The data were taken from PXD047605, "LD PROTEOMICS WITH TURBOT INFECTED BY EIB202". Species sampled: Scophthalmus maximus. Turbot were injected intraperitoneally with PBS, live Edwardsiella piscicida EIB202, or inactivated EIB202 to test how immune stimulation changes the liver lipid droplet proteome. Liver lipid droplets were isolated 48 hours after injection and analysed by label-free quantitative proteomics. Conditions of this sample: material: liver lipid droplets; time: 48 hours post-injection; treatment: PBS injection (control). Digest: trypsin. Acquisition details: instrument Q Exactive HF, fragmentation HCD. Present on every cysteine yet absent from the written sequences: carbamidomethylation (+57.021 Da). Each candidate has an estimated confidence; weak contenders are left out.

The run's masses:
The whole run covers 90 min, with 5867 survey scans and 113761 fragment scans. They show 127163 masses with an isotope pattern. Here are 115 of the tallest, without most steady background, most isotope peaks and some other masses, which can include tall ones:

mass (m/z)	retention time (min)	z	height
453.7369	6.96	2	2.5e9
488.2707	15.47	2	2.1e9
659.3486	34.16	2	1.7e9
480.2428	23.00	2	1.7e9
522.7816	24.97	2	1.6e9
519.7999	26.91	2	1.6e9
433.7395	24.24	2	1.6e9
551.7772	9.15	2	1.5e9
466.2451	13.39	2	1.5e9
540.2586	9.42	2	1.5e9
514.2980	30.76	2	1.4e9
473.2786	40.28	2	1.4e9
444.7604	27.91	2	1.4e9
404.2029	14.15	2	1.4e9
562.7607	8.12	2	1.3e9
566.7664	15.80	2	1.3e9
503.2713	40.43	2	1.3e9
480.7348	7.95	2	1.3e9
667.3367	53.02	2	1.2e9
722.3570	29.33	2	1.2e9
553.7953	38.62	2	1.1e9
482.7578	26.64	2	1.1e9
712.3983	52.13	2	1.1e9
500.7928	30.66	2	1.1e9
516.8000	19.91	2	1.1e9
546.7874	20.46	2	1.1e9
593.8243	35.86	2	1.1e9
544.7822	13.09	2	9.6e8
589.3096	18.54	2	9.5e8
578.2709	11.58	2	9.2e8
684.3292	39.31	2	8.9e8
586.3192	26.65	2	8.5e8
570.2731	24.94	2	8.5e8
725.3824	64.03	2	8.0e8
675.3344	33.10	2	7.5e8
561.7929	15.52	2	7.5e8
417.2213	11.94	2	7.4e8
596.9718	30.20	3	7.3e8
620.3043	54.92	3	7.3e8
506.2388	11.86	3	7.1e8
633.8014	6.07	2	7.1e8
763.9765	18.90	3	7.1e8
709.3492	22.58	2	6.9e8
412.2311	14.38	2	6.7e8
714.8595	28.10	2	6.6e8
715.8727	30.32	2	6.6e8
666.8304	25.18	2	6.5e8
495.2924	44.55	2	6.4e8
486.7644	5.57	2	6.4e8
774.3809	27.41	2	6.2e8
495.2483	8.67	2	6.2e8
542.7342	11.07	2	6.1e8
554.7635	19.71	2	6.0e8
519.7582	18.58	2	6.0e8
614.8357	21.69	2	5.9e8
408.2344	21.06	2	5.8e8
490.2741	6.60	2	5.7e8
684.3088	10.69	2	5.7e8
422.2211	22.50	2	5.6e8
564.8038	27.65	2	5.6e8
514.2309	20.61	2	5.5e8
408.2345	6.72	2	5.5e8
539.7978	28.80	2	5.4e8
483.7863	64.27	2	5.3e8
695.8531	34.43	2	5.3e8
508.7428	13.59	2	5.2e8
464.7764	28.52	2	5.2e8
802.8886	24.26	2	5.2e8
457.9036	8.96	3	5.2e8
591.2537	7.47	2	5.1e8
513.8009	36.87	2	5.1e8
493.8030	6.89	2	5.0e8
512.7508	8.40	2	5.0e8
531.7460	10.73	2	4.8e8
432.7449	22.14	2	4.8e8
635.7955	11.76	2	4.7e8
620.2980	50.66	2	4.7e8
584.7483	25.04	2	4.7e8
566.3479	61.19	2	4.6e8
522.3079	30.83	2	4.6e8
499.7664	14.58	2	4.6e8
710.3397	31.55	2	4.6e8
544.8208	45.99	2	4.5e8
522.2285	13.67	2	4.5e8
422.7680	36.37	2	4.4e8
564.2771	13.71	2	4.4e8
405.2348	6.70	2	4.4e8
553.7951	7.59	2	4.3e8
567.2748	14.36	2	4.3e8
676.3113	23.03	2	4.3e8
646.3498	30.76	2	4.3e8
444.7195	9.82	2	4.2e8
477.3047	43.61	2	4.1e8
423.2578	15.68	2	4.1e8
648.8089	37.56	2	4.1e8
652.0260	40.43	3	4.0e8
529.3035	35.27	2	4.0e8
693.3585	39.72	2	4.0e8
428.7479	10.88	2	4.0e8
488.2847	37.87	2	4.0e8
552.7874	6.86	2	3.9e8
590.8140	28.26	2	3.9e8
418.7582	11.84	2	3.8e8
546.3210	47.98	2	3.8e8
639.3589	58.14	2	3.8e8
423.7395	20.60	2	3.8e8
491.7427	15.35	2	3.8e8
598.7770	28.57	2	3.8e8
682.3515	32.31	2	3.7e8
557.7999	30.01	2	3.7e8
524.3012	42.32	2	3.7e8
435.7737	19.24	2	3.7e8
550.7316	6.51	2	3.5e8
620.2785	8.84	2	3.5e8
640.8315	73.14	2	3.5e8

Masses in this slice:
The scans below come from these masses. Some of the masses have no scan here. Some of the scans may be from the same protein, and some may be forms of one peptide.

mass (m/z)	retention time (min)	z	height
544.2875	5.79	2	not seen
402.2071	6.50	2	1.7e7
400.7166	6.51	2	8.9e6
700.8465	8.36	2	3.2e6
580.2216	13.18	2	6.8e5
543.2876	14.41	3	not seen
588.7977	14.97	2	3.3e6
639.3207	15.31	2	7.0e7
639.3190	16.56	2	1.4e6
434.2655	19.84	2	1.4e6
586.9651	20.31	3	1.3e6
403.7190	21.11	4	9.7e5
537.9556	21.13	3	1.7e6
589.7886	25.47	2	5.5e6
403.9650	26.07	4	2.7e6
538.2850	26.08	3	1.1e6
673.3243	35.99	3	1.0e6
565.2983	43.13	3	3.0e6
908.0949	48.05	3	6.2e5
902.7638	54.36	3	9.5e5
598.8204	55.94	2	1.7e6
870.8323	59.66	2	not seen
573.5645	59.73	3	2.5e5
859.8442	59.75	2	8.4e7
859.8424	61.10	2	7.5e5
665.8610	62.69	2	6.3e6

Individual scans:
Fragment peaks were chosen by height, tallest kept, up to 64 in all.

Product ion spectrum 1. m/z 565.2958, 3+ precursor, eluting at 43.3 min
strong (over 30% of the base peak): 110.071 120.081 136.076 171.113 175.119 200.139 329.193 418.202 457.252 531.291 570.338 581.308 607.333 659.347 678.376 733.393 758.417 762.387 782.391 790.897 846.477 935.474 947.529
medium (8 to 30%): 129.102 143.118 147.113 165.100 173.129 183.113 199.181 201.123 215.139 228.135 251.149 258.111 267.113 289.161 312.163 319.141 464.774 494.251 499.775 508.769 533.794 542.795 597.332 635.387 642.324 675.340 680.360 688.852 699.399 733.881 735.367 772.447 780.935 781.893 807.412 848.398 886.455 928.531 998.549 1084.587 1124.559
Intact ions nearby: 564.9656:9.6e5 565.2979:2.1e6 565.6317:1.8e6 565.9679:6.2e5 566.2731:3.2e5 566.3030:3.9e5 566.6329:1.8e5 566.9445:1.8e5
Peak annotations: y1 +R (175.12); y3 +PG (329.19); y3^2 (165.10); y4 +Q (457.25); y5 +L (570.34); y6 +Y (733.39); y7 +L (846.48); y8 +T (947.53); y9 +H (1084.59); y9^2 (542.80); y11^2 +YE (688.85); y12^2 +F (762.39); y13^2 +G (790.90); b2 +LG (171.11); b7 (848.40); y3-17 (312.16); y9-18^2 (533.79); y13-18^2 (781.89); y13-17^2 (782.39); a2 (143.12); internal-TL (215.14); imm(H) (110.07); imm(F) (120.08); imm(Y) (136.08)
ID: LGFYEHTLYLQPGR [high]
From: Inter-alpha-trypsin inhibitor heavy chain 2 (ITIH2, A0A8D3A0G3)
Looks chimeric with: HIGWLAEQVQLEGGR (3+, m/z 564.97): b2 (251.15); y3 (289.16); y4 (418.20); b4 (494.25); y5 (531.29); b5 (607.33); y6 (659.35); b6 (678.38); y7 (758.42); b7 (807.41); b8 (935.47)

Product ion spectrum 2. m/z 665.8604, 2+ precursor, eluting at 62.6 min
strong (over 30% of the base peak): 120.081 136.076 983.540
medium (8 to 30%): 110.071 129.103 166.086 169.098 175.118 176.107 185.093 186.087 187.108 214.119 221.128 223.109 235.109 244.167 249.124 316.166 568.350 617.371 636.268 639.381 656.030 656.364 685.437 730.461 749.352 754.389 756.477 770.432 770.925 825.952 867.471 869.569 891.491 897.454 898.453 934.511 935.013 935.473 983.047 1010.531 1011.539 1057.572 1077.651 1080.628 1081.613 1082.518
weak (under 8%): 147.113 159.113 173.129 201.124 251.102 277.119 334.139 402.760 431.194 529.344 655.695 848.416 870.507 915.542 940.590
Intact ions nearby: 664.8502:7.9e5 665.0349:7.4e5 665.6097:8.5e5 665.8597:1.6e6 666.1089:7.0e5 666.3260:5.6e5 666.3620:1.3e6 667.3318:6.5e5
Peak annotations: y1 +F (166.09); y10 (1080.63); b2 +YS (251.10); b7 (754.39); b8 +L (867.47); y2-17 (277.12); y3-17 (334.14); a2 (223.11); imm(H) (110.07); imm(F) (120.08); imm(Y) (136.08)
ID: YSPLVHGLIGQF [low]
From: Inter-alpha-trypsin inhibitor heavy chain 2 (ITIH2, A0A8D3A0G3), if the peptide is right

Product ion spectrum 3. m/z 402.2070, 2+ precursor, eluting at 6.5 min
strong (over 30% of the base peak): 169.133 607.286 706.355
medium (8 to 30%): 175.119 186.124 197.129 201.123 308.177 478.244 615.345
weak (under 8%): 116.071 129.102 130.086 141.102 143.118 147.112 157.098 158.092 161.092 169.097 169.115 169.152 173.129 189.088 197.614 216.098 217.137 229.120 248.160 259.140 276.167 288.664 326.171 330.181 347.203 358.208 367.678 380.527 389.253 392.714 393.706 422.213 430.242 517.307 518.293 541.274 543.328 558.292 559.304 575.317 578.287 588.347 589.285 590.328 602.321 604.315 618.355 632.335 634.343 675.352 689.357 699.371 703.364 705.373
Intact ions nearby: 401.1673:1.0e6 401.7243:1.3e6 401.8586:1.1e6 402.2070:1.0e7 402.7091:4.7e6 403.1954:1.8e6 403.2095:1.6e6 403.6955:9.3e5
Peak annotations: y1 +R (175.12); y2 +T (276.17); y3 +A (347.20); y4 +M (478.24); y5 +E (607.29); y6 +V (706.36); b2 +PV (197.13); b3 +E (326.17); y1-17 (158.09); y2-17 (259.14); a2 (169.13); internal-VE-28 (201.12); internal-VE (229.12)
ID: PVEMATR [high]
From: Putative fibrinogen alpha chain-like (SMAX5B_004442, A0A2U9B054)

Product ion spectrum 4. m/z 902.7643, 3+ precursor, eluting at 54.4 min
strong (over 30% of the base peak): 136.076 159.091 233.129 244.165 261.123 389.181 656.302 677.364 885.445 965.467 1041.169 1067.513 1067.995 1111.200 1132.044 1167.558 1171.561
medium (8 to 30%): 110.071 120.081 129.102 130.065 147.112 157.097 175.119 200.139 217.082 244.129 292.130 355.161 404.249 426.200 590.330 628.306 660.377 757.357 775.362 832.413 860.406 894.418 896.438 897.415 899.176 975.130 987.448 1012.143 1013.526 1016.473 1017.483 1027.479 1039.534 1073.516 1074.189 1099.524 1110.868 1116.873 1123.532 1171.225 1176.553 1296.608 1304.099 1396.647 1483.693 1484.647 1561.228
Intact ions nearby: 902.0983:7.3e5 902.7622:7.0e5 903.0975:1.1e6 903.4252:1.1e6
Peak annotations: y1 +K (147.11); y2 +P (244.17); y6 (660.38); y8 +GD (832.41); y12 (1176.55); y14 +GY (1396.65); y15 +S (1483.69); y17^2 +HV (860.41); y19^2 +PL (965.47); y21^2 +GF (1067.51); y22^2 +E (1132.04); y23^2 +A (1167.56); y26^2 +GSE (1304.10); b2 +VG (157.10); b3 +S (244.13); y9-18 (885.45); y22-17^2 (1123.53); b4-18 (355.16); b5-18 (426.20); a2 (129.10); imm(H) (110.07); imm(F) (120.08); imm(Y) (136.08)
ID: VGSEAEGFPLHVSGYTGDAGDALTMPK [high]
From: a variant or close relative of Putative fibrinogen alpha chain-like (SMAX5B_004442, A0A2U9B054)

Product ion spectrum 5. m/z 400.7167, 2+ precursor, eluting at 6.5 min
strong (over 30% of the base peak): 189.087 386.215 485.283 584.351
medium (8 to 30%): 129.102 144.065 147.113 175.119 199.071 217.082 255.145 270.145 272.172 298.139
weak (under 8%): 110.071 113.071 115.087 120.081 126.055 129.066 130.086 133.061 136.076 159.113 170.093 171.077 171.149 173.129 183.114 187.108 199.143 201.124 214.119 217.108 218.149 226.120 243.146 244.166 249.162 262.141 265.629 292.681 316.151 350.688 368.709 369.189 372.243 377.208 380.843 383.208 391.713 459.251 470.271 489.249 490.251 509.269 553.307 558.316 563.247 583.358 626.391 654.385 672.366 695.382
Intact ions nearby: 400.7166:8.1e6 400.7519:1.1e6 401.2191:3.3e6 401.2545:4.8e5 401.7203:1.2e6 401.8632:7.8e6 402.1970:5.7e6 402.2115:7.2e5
Peak annotations: y1 +R (175.12); y2 +P (272.17); y3 +N (386.22); y4 +V (485.28); y4^2 (243.15); y5 +V (584.35); y5^2 (292.68); b2 +DT (217.08); b3 +V (316.15); y2-17 (255.15); y3-17 (369.19); b2-18 (199.07); b3-18 (298.14); a2 (189.09); parent-18^2 (391.71); internal-VV-28 (171.15); internal-TV-28 (173.13); internal-TV-18 (183.11); internal-VV (199.14); internal-TV (201.12); internal-VN (214.12)
ID: DTVVNPR [high]
From: Putative fibrinogen alpha chain-like (SMAX5B_004442, A0A2U9B054)

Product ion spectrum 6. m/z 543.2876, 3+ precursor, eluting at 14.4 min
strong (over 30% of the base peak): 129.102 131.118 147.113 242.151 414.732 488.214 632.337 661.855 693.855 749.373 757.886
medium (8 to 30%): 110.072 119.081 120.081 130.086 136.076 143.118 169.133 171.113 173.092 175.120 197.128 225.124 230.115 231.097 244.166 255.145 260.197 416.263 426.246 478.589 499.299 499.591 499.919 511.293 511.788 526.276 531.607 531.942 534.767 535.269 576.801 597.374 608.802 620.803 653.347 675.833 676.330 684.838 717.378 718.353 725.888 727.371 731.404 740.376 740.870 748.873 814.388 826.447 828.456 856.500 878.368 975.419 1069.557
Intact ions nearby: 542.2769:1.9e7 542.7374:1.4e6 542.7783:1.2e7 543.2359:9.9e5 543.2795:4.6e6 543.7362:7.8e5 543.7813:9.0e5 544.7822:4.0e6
Peak annotations: y1 +K (147.11); y2 +L (260.20); y5 +HSL (597.37); y7 +ND (826.45); y9 +DK (1069.56); y10^2 +M[Oxidation] (608.80); y12^2 +GL (693.86); y13^2 +Q (757.89); b2 +IQ (242.15); b12^2 (684.84); y1-18 (129.10); y1-17 (130.09); y9-18^2 (526.28); y10-64^2 (576.80); y12-64^2 (661.86); y13-64^2 (725.89); y13-18^2 (748.87); y13-17^2 (749.37); b2-17 (225.12); b12-18^2 (675.83); imm(H) (110.07); b12-18^2+i (676.33)
ID: IQGLM[Oxidation]DKNDHSLLK [high]
From: Putative fibrinogen alpha chain-like (SMAX5B_004442, A0A2U9B054)

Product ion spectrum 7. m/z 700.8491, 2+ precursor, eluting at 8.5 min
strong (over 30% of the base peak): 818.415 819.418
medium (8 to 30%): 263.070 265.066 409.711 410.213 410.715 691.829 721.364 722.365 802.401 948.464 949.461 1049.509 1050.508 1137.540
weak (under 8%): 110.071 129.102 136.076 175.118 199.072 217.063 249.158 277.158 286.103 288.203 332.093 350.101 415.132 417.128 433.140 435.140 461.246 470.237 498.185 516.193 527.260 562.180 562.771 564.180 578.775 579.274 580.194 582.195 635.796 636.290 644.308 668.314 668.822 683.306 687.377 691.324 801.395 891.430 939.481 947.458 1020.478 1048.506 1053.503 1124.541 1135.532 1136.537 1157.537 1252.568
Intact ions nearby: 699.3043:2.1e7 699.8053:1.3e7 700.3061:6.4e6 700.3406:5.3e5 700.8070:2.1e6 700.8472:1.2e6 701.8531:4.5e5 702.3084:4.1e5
Peak annotations: y1 +R (175.12); y2 +L (288.20); y6 (687.38); y7 +D (802.40); y8 +H (939.48); y8^2 (470.24); y9 +N (1053.50); y9^2 (527.26); y10 +A (1124.54); y10^2 (562.77); y11^2 +Y (644.31); b2 +IY (277.16); y11-17^2 (635.80); a2 (249.16); imm(H) (110.07); imm(Y) (136.08)
ID: IYANHDAAEQLR [fairly high]
From: Inter-alpha-trypsin inhibitor heavy chain 2 (ITIH2, A0A8D3A0G3)
Looks chimeric with: M[Oxidation]DSTEPPYSQAR (2+, m/z 699.30): b2 (263.07); b3 (350.10); y4 (461.25); b5 (580.19); y6 (721.36); y7 (818.42); y8 (947.46); y9 (1048.51); y10 (1135.53)

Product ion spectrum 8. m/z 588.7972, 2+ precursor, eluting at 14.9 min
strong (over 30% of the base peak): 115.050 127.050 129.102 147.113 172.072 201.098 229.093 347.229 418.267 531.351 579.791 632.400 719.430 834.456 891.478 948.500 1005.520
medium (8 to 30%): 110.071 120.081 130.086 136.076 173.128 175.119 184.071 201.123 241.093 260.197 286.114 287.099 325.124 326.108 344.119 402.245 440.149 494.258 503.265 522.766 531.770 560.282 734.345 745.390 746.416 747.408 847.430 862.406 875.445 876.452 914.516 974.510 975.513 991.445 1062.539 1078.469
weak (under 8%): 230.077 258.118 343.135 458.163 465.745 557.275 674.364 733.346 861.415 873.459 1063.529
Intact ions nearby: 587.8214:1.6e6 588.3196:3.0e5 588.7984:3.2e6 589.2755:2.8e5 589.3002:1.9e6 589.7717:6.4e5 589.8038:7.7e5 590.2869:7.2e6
Peak annotations: y1 +K (147.11); y2 +L (260.20); y3 +S (347.23); y4 +A (418.27); y5 +L (531.35); y6 +T (632.40); y7 +S (719.43); y8 +D (834.46); y9 +G (891.48); y10 +G (948.50); y11 +G (1005.52); y11^2 (503.27); y12 +G (1062.54); y12^2 (531.77); y13^2 +G (560.28); b2 +GG (115.05); b3 +G (172.07); b4 +G (229.09); b5 +G (286.11); b6 +G (343.14); b7 +D (458.16); y1-18 (129.10); y1-17 (130.09); y9-18 (873.46); y10-18^2 (465.75); y11-18^2 (494.26); y12-18^2 (522.77); b6-18 (325.12); b7-18 (440.15); a4 (201.10); a5 (258.12); parent-18^2 (579.79); internal-SL-28 (173.13); internal-SL (201.12); internal-GGD (230.08); internal-GGGD (287.10)
ID: GGGGGGDSTLASLK [high]
From: a variant or close relative of Putative fibrinogen alpha chain-like (SMAX5B_004442, A0A2U9B054)

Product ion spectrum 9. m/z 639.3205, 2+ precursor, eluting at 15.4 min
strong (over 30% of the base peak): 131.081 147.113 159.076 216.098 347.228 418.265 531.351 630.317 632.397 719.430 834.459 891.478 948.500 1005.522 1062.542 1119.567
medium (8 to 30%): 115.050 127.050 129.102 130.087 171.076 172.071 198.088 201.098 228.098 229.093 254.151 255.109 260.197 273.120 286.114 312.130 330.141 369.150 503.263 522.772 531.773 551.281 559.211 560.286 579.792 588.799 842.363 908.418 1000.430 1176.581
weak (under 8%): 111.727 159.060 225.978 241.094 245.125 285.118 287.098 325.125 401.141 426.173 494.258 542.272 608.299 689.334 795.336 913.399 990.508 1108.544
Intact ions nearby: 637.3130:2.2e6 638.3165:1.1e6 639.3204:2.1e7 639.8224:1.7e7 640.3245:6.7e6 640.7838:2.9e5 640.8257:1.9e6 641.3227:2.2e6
Relative to scan 8, the neutral mass is about 101.05 Da heavier. Shared peaks include that scan's y8, y9, y10, y11, y11^2, y12, y12^2 and y13^2. Shifted by that mass: scan 8's b2 to 216.10 (b3 here), b3 to 273.12 (b4 here), b4 to 330.14 (b5 here), b7 to 559.21 (b8 here).
Peak annotations: y1 +K (147.11); y2 +L (260.20); y3 +S (347.23); y4 +A (418.27); y5 +L (531.35); y6 +T (632.40); y7 +S (719.43); y8 +D (834.46); y9 +G (891.48); y10 +G (948.50); y11 +G (1005.52); y11^2 (503.26); y12 +G (1062.54); y12^2 (531.77); y13 +G (1119.57); y13^2 (560.29); y14 +G (1176.58); y14^2 (588.80); b2 +TG (159.08); b3 +G (216.10); b4 +G (273.12); b5 +G (330.14); b8 +GGD (559.21); y1-18 (129.10); y1-17 (130.09); y11-18^2 (494.26); y12-18^2 (522.77); y13-18^2 (551.28); y14-18^2 (579.79); b3-18 (198.09); b4-18 (255.11); b5-18 (312.13); b6-18 (369.15); b7-18 (426.17); b11-18 (842.36); b12-18 (913.40); b13-18 (1000.43); a2 (131.08); a4 (245.13); parent-18^2 (630.32); internal-GG (115.05); internal-GGG (172.07); internal-GGGG (229.09); internal-GGGD (287.10)
ID: TGGGGGGDSTLASLK [high]
From: a variant or close relative of Putative fibrinogen alpha chain-like (SMAX5B_004442, A0A2U9B054)

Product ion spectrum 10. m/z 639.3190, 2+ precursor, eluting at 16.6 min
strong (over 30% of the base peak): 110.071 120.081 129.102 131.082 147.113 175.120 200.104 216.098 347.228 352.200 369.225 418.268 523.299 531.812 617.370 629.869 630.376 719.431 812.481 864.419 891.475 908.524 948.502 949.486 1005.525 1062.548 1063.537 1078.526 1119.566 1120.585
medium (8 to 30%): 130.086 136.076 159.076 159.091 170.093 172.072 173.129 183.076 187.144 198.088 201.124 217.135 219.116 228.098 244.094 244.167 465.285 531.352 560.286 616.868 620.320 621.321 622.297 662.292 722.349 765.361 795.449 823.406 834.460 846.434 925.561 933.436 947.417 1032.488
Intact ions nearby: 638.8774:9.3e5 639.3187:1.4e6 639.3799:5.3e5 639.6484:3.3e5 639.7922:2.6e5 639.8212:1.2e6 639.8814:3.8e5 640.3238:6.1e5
Same precursor as scan 9. Recurring here: that scan's y7, y8, y9, y10, y11, y12, y13 and y13^2.
Peak annotations: y1 +K (147.11); y3 +SL (347.23); y4 +A (418.27); y5 +L (531.35); y7 +ST (719.43); y8 +D (834.46); y9 +G (891.48); y10 +G (948.50); y11 +G (1005.53); y12 +G (1062.55); y13 +G (1119.57); y13^2 (560.29); b2 +TG (159.08); b3 +G (216.10); y1-18 (129.10); y1-17 (130.09); b3-18 (198.09); a2 (131.08); internal-GGG (172.07)
ID: TGGGGGGDSTLASLK [high]
From: a variant or close relative of Putative fibrinogen alpha chain-like (SMAX5B_004442, A0A2U9B054)

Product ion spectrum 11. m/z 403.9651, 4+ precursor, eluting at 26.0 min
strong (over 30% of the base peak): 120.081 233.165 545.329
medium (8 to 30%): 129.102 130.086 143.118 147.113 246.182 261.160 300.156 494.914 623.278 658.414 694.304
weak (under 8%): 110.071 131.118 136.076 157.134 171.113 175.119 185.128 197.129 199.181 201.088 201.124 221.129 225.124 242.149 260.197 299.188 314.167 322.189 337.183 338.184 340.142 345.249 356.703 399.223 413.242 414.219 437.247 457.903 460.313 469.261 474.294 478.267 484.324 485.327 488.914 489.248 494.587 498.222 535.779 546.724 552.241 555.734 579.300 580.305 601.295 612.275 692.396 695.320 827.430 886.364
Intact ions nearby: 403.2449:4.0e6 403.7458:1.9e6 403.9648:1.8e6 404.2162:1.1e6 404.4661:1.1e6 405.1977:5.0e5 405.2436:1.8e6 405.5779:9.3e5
Against scan 6, this peptide measures about 15.01 Da lighter. Recurring here: scan 6's b2, y1 and y2. Shifted by that mass, divided by the ion's charge: that scan's y10^2 to 601.30.
Peak annotations: y1 +K (147.11); y2 +L (260.20); y4 +SL (460.31); y5^2 +H (299.19); y6^2 +D (356.70); y7 +N[Deamidated] (827.43); y7^2 (414.22); y8^2 +K (478.27); y9^2 +D (535.78); y10^2 +M (601.30); y12^3 +GL (457.90); b2 +IQ (242.15); y1-18 (129.10); y1-17 (130.09); y8-18^2 (469.26); b2-17 (225.12); b11-17^2 (612.28); imm(H) (110.07)
ID: IQGLMDKN[Deamidated]DHSLLK [fairly high]
From: Putative fibrinogen alpha chain-like (SMAX5B_004442, A0A2U9B054)

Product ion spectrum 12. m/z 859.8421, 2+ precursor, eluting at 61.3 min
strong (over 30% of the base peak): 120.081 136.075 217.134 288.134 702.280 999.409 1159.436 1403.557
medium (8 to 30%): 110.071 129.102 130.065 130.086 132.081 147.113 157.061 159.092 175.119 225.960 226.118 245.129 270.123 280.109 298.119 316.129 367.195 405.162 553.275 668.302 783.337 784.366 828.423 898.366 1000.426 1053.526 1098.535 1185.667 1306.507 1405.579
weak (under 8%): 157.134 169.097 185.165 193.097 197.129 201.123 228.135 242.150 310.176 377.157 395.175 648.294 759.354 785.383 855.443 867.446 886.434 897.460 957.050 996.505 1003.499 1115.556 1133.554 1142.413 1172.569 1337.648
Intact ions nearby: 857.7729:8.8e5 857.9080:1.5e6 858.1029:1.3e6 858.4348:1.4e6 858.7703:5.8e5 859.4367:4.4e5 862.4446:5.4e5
Peak annotations: y1 +K (147.11); y2 +Y (310.18); y3 +G (367.20); y4 +W (553.28); y5 +D (668.30); y6 +D (783.34); y7 +D (898.37); y8 +T (999.41); y9 +C (1159.44); y10 +F (1306.51); y11 +P (1403.56); y11^2 (702.28); b2 +EW (316.13); y1-18 (129.10); y1-17 (130.09); y9-17 (1142.41); b2-18 (298.12); b3-18 (395.18); a2 (288.13); internal-PF-28 (217.13); internal-PF (245.13); internal-PFC (405.16); imm(F) (120.08); imm(Y) (136.08); imm(W) (159.09)
ID: EWPFCTDDDWGYK [high]
From: Putative fibrinogen alpha chain-like (SMAX5B_004442, A0A2U9B054)

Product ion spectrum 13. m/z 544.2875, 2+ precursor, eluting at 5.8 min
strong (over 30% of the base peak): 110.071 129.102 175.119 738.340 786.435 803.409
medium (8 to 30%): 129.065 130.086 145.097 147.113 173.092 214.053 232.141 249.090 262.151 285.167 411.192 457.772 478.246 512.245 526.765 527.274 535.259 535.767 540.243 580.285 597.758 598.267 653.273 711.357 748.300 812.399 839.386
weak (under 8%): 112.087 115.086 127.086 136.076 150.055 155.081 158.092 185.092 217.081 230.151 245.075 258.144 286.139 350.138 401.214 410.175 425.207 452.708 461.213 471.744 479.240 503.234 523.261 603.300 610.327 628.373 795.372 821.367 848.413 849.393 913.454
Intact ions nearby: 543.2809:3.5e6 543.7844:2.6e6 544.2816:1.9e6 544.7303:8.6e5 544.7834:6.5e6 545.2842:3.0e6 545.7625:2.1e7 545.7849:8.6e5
Against scan 3, this peptide measures about 284.16 Da heavier. The peaks in common include scan 3's y1 and y4. Shifted by that mass: scan 3's b3 to 610.33 (b6 here).
Peak annotations: y1 +R (175.12); y4 +MAT (478.25); y7 +PVE (803.41); b2 +GA (129.07); b3 +R (285.17); b6 +PVE (610.33); b8 +MA (812.40); b9 +T (913.45); y1-17 (158.09); y4-17 (461.21); y8-17^2 (471.74); b5-18^2 (232.14); b8-17 (795.37); parent-17^2 (535.77); imm(R-17) (112.09)
ID: GARPVEMATR [low]
From: Putative fibrinogen alpha chain-like (SMAX5B_004442, A0A2U9B054), if the peptide is right

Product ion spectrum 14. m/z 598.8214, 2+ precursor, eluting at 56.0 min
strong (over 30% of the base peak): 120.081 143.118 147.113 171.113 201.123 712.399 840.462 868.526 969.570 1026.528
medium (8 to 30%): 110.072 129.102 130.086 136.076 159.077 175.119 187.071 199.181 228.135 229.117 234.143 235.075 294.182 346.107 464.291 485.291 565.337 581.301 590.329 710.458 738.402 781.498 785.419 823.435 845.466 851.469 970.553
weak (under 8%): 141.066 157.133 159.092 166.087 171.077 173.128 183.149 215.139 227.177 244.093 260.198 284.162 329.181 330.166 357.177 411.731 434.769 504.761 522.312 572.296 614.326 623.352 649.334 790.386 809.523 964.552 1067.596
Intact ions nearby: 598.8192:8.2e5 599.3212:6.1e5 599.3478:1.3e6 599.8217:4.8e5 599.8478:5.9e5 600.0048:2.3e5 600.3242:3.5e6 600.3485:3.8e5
Peak annotations: y1 +K (147.11); y2 +F (294.18); y4 +GL (464.29); y5 +T (565.34); y6 +F (712.40); y7 +Q (840.46); y9 +GE (1026.53); b2 +GL (171.11); b3 +G (228.14); b4 +E (357.18); b8 (790.39); y1-18 (129.10); y1-17 (130.09); y7-17 (823.44); y7-18^2 (411.73); y9-18^2 (504.76); a2 (143.12); a4 (329.18); internal-TG-18 (141.07); internal-TG (159.08); internal-GE (187.07); imm(F) (120.08)
ID: GLGEQFTGLFK [high]
From: Inter-alpha-trypsin inhibitor heavy chain 2 (ITIH2, A0A8D3A0G3)

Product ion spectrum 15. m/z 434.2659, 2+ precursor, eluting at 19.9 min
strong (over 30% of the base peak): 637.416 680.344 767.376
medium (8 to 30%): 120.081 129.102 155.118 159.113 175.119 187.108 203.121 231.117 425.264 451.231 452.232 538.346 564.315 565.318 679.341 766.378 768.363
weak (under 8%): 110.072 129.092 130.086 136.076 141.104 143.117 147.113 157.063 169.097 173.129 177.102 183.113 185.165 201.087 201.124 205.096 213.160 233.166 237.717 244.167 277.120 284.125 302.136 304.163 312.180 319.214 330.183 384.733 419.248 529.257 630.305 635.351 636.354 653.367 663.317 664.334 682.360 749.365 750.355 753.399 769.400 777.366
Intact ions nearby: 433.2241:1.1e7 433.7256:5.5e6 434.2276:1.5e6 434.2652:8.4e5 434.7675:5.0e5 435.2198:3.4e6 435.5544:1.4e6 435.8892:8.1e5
Peak annotations: y1 +R (175.12); y2 +H (312.18); y3 +L (425.26); y4 +L (538.35); y5 +V (637.42); y5^2 (319.21); y6^2 +M (384.73); b2 +VM (231.12); b3 +V (330.18); a2 (203.12); imm(H) (110.07)
ID: VMVLLHR [high]
From: Inter-alpha-trypsin inhibitor heavy chain 2 (ITIH2, A0A8D3A0G3)

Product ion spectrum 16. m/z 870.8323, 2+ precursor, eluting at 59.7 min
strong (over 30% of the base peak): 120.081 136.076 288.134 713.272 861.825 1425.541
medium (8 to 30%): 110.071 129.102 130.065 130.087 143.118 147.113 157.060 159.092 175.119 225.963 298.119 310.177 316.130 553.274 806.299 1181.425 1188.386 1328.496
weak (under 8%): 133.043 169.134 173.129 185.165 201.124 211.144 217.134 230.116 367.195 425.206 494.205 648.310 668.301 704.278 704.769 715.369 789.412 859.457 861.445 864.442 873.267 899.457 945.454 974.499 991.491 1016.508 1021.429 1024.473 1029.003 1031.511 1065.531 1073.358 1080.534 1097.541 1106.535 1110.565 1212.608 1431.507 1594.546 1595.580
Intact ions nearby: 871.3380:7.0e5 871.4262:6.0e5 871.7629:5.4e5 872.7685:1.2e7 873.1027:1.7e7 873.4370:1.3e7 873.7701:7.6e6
Relative to scan 12, this peptide measures about 21.98 Da heavier. Recurring here: that scan's b2, y1, y2, y3, y4 and y5. Moved by the same mass, divided by the ion's charge: scan 12's y9 to 1181.43, y10 to 1328.50, y11 to 1425.54, y11^2 to 713.27.
Peak annotations: y1 +K (147.11); y2 +Y (310.18); y3 +G (367.20); y4 +W (553.27); y5 +D (668.30); y9 (1181.43); y10 +F (1328.50); y11 +P (1425.54); y11^2 (713.27); y12^2 +W (806.30); b2 +EW (316.13); b8 (1073.36); b9 +D (1188.39); b11 +WG (1431.51); b12 +Y (1594.55); y1-18 (129.10); y1-17 (130.09); y11-18^2 (704.28); y11-17^2 (704.77); b2-18 (298.12); a2 (288.13); parent-18^2 (861.83); imm(F) (120.08); imm(C(cam)) (133.04); imm(Y) (136.08); imm(W) (159.09)
ID: EWPFCTDDDWGYK with a sodium ion in place of a proton (+21.982 Da) (unlocalised) [fairly high]
From: Putative fibrinogen alpha chain-like (SMAX5B_004442, A0A2U9B054)

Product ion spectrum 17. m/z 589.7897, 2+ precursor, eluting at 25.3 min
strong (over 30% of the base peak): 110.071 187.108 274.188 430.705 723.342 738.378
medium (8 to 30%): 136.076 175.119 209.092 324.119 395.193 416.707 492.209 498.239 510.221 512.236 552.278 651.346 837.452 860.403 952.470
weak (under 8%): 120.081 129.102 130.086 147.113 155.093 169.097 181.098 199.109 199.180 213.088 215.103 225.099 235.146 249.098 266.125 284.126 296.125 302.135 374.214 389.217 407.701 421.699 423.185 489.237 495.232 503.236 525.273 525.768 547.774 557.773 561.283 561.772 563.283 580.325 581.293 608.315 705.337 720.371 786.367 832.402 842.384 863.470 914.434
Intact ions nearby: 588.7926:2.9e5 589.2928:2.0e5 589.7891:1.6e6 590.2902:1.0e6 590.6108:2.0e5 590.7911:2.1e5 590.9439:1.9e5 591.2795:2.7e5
Peak annotations: y1 +R (175.12); y2 +V (274.19); y3 +D (389.22); y4 +Y (552.28); y5 +V (651.35); y6 +S (738.38); y7 +V (837.45); y8 +D (952.47); y9^2 +P (525.27); y6-18 (720.37); b2-18 (209.09); b3-18 (324.12); b4-18 (423.19); b5-18 (510.22); a2 (199.11); internal-VS-18 (169.10); internal-VS (187.11); internal-PD (213.09); internal-DV (215.10); internal-DVS-18 (284.13); internal-DVS (302.14); imm(Y) (136.08)
ID: EPDVSVYDVR [high]
From: Inter-alpha-trypsin inhibitor heavy chain 2 (ITIH2, A0A8D3A0G3)

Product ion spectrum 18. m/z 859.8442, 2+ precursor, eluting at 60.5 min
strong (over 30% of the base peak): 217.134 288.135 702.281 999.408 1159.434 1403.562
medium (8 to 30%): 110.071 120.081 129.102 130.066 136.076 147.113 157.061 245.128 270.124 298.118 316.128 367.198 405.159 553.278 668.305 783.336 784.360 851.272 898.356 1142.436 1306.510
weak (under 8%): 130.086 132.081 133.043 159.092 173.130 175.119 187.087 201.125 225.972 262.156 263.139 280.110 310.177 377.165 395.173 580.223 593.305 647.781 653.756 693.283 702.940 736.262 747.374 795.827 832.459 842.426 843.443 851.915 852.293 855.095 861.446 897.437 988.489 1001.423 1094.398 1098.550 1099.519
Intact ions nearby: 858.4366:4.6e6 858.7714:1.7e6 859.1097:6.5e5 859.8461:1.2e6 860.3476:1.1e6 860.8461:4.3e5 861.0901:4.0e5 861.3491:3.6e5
The same precursor as scan 12. The peaks in common include scan 12's y5, y6, y7, y8, y9, y10, y11 and y11^2.
Peak annotations: y1 +K (147.11); y2 +Y (310.18); y3 +G (367.20); y4 +W (553.28); y5 +D (668.31); y6 +D (783.34); y7 +D (898.36); y8 +T (999.41); y9 +C (1159.43); y9^2 (580.22); y10 +F (1306.51); y10^2 (653.76); y11 +P (1403.56); y11^2 (702.28); b2 +EW (316.13); y1-18 (129.10); y1-17 (130.09); y11-18^2 (693.28); b2-18 (298.12); b3-18 (395.17); a2 (288.14); internal-PF-28 (217.13); internal-PF (245.13); internal-PFC (405.16); internal-PFCTDD (736.26); imm(F) (120.08); imm(C(cam)) (133.04); imm(Y) (136.08); imm(W) (159.09)
ID: EWPFCTDDDWGYK [high]
From: Putative fibrinogen alpha chain-like (SMAX5B_004442, A0A2U9B054)

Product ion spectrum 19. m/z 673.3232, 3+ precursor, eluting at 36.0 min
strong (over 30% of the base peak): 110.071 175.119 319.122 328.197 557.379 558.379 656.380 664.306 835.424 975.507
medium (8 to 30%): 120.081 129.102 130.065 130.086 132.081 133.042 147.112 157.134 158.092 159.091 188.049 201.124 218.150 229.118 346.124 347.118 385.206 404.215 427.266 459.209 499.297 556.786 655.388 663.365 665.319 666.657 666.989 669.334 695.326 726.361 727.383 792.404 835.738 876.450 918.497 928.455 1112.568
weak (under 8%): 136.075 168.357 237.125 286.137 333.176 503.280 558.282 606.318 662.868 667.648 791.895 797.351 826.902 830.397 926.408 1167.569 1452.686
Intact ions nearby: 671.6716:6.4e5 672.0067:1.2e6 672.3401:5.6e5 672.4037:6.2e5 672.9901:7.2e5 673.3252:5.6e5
Peak annotations: y1 +K (147.11); y2 +A (218.15); y3 +D (333.18); y4 +A (404.22); y5 +V (503.28); y9 (918.50); y10 +G (975.51); y11 +H (1112.57); y11^2 (556.79); y12^2 +V (606.32); y13^2 +L (662.87); y14^2 +E (727.38); y15^2 +E (791.90); y16^2 +S (835.42); y17^2 +W (928.46); b2 +CW (347.12); y1-18 (129.10); y1-17 (130.09); y2-17 (201.12); y16-17^2 (826.90); b17-18^2 (926.41); a1 (133.04); a2 (319.12); parent-18^3 (666.66); parent-17^3 (666.99); internal-VAD (286.14); internal-SEE (346.12); internal-SEEL (459.21); imm(H) (110.07); imm(W) (159.09); y13^2+i (663.37)
ID: CWSEELVHGSSIQVADAK via the M+2 peak [high]
From: Inter-alpha-trypsin inhibitor heavy chain 2 (ITIH2, A0A8D3A0G3)

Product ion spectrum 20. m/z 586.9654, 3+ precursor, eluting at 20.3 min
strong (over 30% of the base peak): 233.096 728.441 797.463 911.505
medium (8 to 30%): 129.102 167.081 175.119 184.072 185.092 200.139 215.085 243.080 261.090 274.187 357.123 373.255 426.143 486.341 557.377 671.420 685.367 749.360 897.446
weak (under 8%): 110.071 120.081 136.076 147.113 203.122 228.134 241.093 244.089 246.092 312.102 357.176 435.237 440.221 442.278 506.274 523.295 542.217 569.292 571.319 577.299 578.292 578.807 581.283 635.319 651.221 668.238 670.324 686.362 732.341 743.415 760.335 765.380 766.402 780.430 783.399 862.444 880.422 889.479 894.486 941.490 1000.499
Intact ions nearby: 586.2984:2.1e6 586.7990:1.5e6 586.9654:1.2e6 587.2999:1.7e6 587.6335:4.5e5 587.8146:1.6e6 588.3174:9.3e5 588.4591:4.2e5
Peak annotations: y1 +R (175.12); y3 +LM[Oxidation] (435.24); y4 +A (506.27); y5 +E (635.32); y6 +N (749.36); y7 +I (862.44); b2 +NI (228.13); b8 (783.40); b9 +N (897.45); y4-64 (442.28); y5-64 (571.32); y6-17 (732.34); b9-17 (880.42); b9-18^2 (440.22); a2 (200.14); parent-17^3 (581.28)
ID: NIKPN[Deamidated]GGTNINEALM[Oxidation]R [fairly high]
From: Inter-alpha-trypsin inhibitor heavy chain 2 (ITIH2, A0A8D3A0G3)

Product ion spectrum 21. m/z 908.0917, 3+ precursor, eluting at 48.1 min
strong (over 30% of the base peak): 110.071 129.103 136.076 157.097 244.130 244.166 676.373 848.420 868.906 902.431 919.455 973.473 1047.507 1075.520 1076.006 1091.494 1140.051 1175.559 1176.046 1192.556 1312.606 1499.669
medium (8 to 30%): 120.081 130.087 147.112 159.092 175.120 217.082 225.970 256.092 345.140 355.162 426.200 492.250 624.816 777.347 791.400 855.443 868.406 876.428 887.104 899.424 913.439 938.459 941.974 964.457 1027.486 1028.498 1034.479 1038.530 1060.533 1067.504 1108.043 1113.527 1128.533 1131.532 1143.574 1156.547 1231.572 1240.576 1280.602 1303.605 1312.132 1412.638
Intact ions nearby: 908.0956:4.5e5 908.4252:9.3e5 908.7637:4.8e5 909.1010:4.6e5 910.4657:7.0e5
Against scan 4, this peptide measures about 15.98 Da heavier. Recurring here: scan 4's b2, b3, y1 and y2. Moved by the same mass, divided by the ion's charge: that scan's y6 to 676.37, y12 to 1192.56, y14 to 1412.64, y15 to 1499.67, y17^2 to 868.41.
Peak annotations: y1 +K (147.11); y2 +P (244.17); y4 +TM[Oxidation] (492.25); y6 +AL (676.37); y7 +D (791.40); y8 +G (848.42); y9 +A (919.46); y10 +D (1034.48); y12 +TG (1192.56); y14 +GY (1412.64); y15 +S (1499.67); y17^2 +HV (868.41); y19^2 +PL (973.47); y21^2 +GF (1075.52); y22^2 +E (1140.05); y23^2 +A (1175.56); b2 +VG (157.10); b3 +S (244.13); b8 (777.35); y1-17 (130.09); y19-18^2 (964.46); y22-64^2 (1108.04); y22-17^2 (1131.53); y24-17^2 (1231.57); y26-17^2 (1303.61); b4-18 (355.16); b5-18 (426.20); a2 (129.10); parent-17^3 (902.43); internal-SE (217.08); internal-GSEA (345.14); imm(H) (110.07); imm(F) (120.08); imm(Y) (136.08); y17^2+i (868.91)
ID: VGSEAEGFPLHVSGYTGDAGDALTM[Oxidation]PK [high]
From: a variant or close relative of Putative fibrinogen alpha chain-like (SMAX5B_004442, A0A2U9B054)

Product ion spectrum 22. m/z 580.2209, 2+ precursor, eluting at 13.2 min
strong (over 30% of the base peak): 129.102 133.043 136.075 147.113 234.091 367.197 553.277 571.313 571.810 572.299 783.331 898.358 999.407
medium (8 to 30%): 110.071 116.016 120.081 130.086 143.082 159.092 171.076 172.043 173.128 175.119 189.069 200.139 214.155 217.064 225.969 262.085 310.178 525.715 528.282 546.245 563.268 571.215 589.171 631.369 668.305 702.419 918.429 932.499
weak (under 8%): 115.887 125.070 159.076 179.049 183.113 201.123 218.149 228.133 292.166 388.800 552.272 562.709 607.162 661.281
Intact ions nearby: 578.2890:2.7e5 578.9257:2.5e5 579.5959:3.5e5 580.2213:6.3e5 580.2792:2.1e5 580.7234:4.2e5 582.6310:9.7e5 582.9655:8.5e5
Against scan 12, this peptide measures about 559.24 Da lighter. The peaks in common include that scan's y1, y2, y3, y4, y5, y6, y7 and y8.
Peak annotations: y1 +K (147.11); y2 +Y (310.18); y3 +G (367.20); y4 +W (553.28); y5 +D (668.31); y6 +D (783.33); y7 +D (898.36); y8 +T (999.41); b2 +CT (262.09); b5 +DDD (607.16); y1-18 (129.10); y1-17 (130.09); y2-18 (292.17); a1 (133.04); a2 (234.09); parent-18^2 (571.22); imm(Y) (136.08); imm(W) (159.09)
ID: CTDDDWGYK [high]
From: Putative fibrinogen alpha chain-like (SMAX5B_004442, A0A2U9B054)

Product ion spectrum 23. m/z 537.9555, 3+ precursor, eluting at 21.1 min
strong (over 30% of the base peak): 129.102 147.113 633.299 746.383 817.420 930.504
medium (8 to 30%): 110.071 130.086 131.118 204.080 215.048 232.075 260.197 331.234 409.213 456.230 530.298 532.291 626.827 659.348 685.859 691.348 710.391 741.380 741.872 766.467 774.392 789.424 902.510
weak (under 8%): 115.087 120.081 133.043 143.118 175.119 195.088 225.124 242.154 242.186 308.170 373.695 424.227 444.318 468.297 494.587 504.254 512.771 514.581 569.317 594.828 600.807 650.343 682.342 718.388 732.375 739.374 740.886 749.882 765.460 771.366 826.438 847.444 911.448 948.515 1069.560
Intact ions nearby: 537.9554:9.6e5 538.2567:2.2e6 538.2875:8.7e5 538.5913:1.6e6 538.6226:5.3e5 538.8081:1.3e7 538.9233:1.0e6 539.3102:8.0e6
Against scan 11, the neutral mass is about 0.99 Da lighter. Recurring here: that scan's b2, y1 and y2. Moved by the same mass, divided by the ion's charge: that scan's y7 to 826.44, y10^2 to 600.81.
Peak annotations: y1 +K (147.11); y2 +L (260.20); y7 (826.44); y9 +DK (1069.56); y10^2 +M (600.81); y12^2 +GL (685.86); y13^2 +Q (749.88); b2 +IQ (242.15); y1-18 (129.10); y1-17 (130.09); y2-18 (242.19); y13-18^2 (740.89); y13-17^2 (741.38); b2-17 (225.12); imm(H) (110.07)
ID: IQGLMDKNDHSLLK [high]
From: Putative fibrinogen alpha chain-like (SMAX5B_004442, A0A2U9B054)
Looks chimeric with: RFAEEIALK (2+, m/z 538.81): y3 (331.23); y4 (444.32); b4 (504.25); b5 (633.30); b6 (746.38); b7 (817.42); b8 (930.50)

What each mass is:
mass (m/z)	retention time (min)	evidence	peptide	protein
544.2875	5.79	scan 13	GARPVEMATR (uncertain)	Putative fibrinogen alpha chain-like (A0A2U9B054), if the peptide is right
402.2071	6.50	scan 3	PVEMATR	Putative fibrinogen alpha chain-like (A0A2U9B054)
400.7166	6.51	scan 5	DTVVNPR	Putative fibrinogen alpha chain-like (A0A2U9B054)
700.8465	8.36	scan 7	IYANHDAAEQLR	ITIH2
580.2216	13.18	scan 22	CTDDDWGYK	Putative fibrinogen alpha chain-like (A0A2U9B054)
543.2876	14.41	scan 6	IQGLM[Oxidation]DKNDHSLLK	Putative fibrinogen alpha chain-like (A0A2U9B054)
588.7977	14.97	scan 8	GGGGGGDSTLASLK	a variant or close relative of Putative fibrinogen alpha chain-like (A0A2U9B054)
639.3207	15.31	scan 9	TGGGGGGDSTLASLK	a variant or close relative of Putative fibrinogen alpha chain-like (A0A2U9B054)
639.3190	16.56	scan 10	TGGGGGGDSTLASLK	a variant or close relative of Putative fibrinogen alpha chain-like (A0A2U9B054)
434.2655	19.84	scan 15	VMVLLHR	ITIH2
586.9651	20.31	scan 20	NIKPN[Deamidated]GGTNINEALM[Oxidation]R	ITIH2
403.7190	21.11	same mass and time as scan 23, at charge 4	IQGLMDKNDHSLLK	Putative fibrinogen alpha chain-like (A0A2U9B054)
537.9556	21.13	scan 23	IQGLMDKNDHSLLK	Putative fibrinogen alpha chain-like (A0A2U9B054)
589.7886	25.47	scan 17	EPDVSVYDVR	ITIH2
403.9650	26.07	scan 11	IQGLMDKN[Deamidated]DHSLLK	Putative fibrinogen alpha chain-like (A0A2U9B054)
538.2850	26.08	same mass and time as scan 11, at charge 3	IQGLMDKN[Deamidated]DHSLLK	Putative fibrinogen alpha chain-like (A0A2U9B054)
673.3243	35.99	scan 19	CWSEELVHGSSIQVADAK via the M+2 peak	ITIH2
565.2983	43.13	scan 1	LGFYEHTLYLQPGR	ITIH2
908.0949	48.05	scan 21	VGSEAEGFPLHVSGYTGDAGDALTM[Oxidation]PK	a variant or close relative of Putative fibrinogen alpha chain-like (A0A2U9B054)
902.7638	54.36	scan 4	VGSEAEGFPLHVSGYTGDAGDALTMPK	a variant or close relative of Putative fibrinogen alpha chain-like (A0A2U9B054)
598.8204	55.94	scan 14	GLGEQFTGLFK	ITIH2
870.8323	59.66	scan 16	EWPFCTDDDWGYK + a sodium ion in place of a proton (+21.982 Da) (site open)	Putative fibrinogen alpha chain-like (A0A2U9B054)
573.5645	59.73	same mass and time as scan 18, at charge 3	EWPFCTDDDWGYK	Putative fibrinogen alpha chain-like (A0A2U9B054)
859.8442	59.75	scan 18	EWPFCTDDDWGYK	Putative fibrinogen alpha chain-like (A0A2U9B054)
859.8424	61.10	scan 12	EWPFCTDDDWGYK	Putative fibrinogen alpha chain-like (A0A2U9B054)
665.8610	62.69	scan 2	YSPLVHGLIGQF (uncertain)	ITIH2, if the peptide is right

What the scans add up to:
- Scans 1, 7, 14, 15, 17, 19 and 20: 7 peptides of Inter-alpha-trypsin inhibitor heavy chain 2 (ITIH2, A0A8D3A0G3). These scans cover residues 185-198, 223-233, 351-368, 373-388, 470-481, 823-829 and 865-874 of its 945 residues. Scan 2 may belong here too.
- Scans 3, 4, 5, 6, 8, 9, 10, 11, 12, 16, 18, 21, 22 and 23: 8 peptides of Putative fibrinogen alpha chain-like (SMAX5B_004442, A0A2U9B054) or of its close relatives. Scan 13 may belong here too.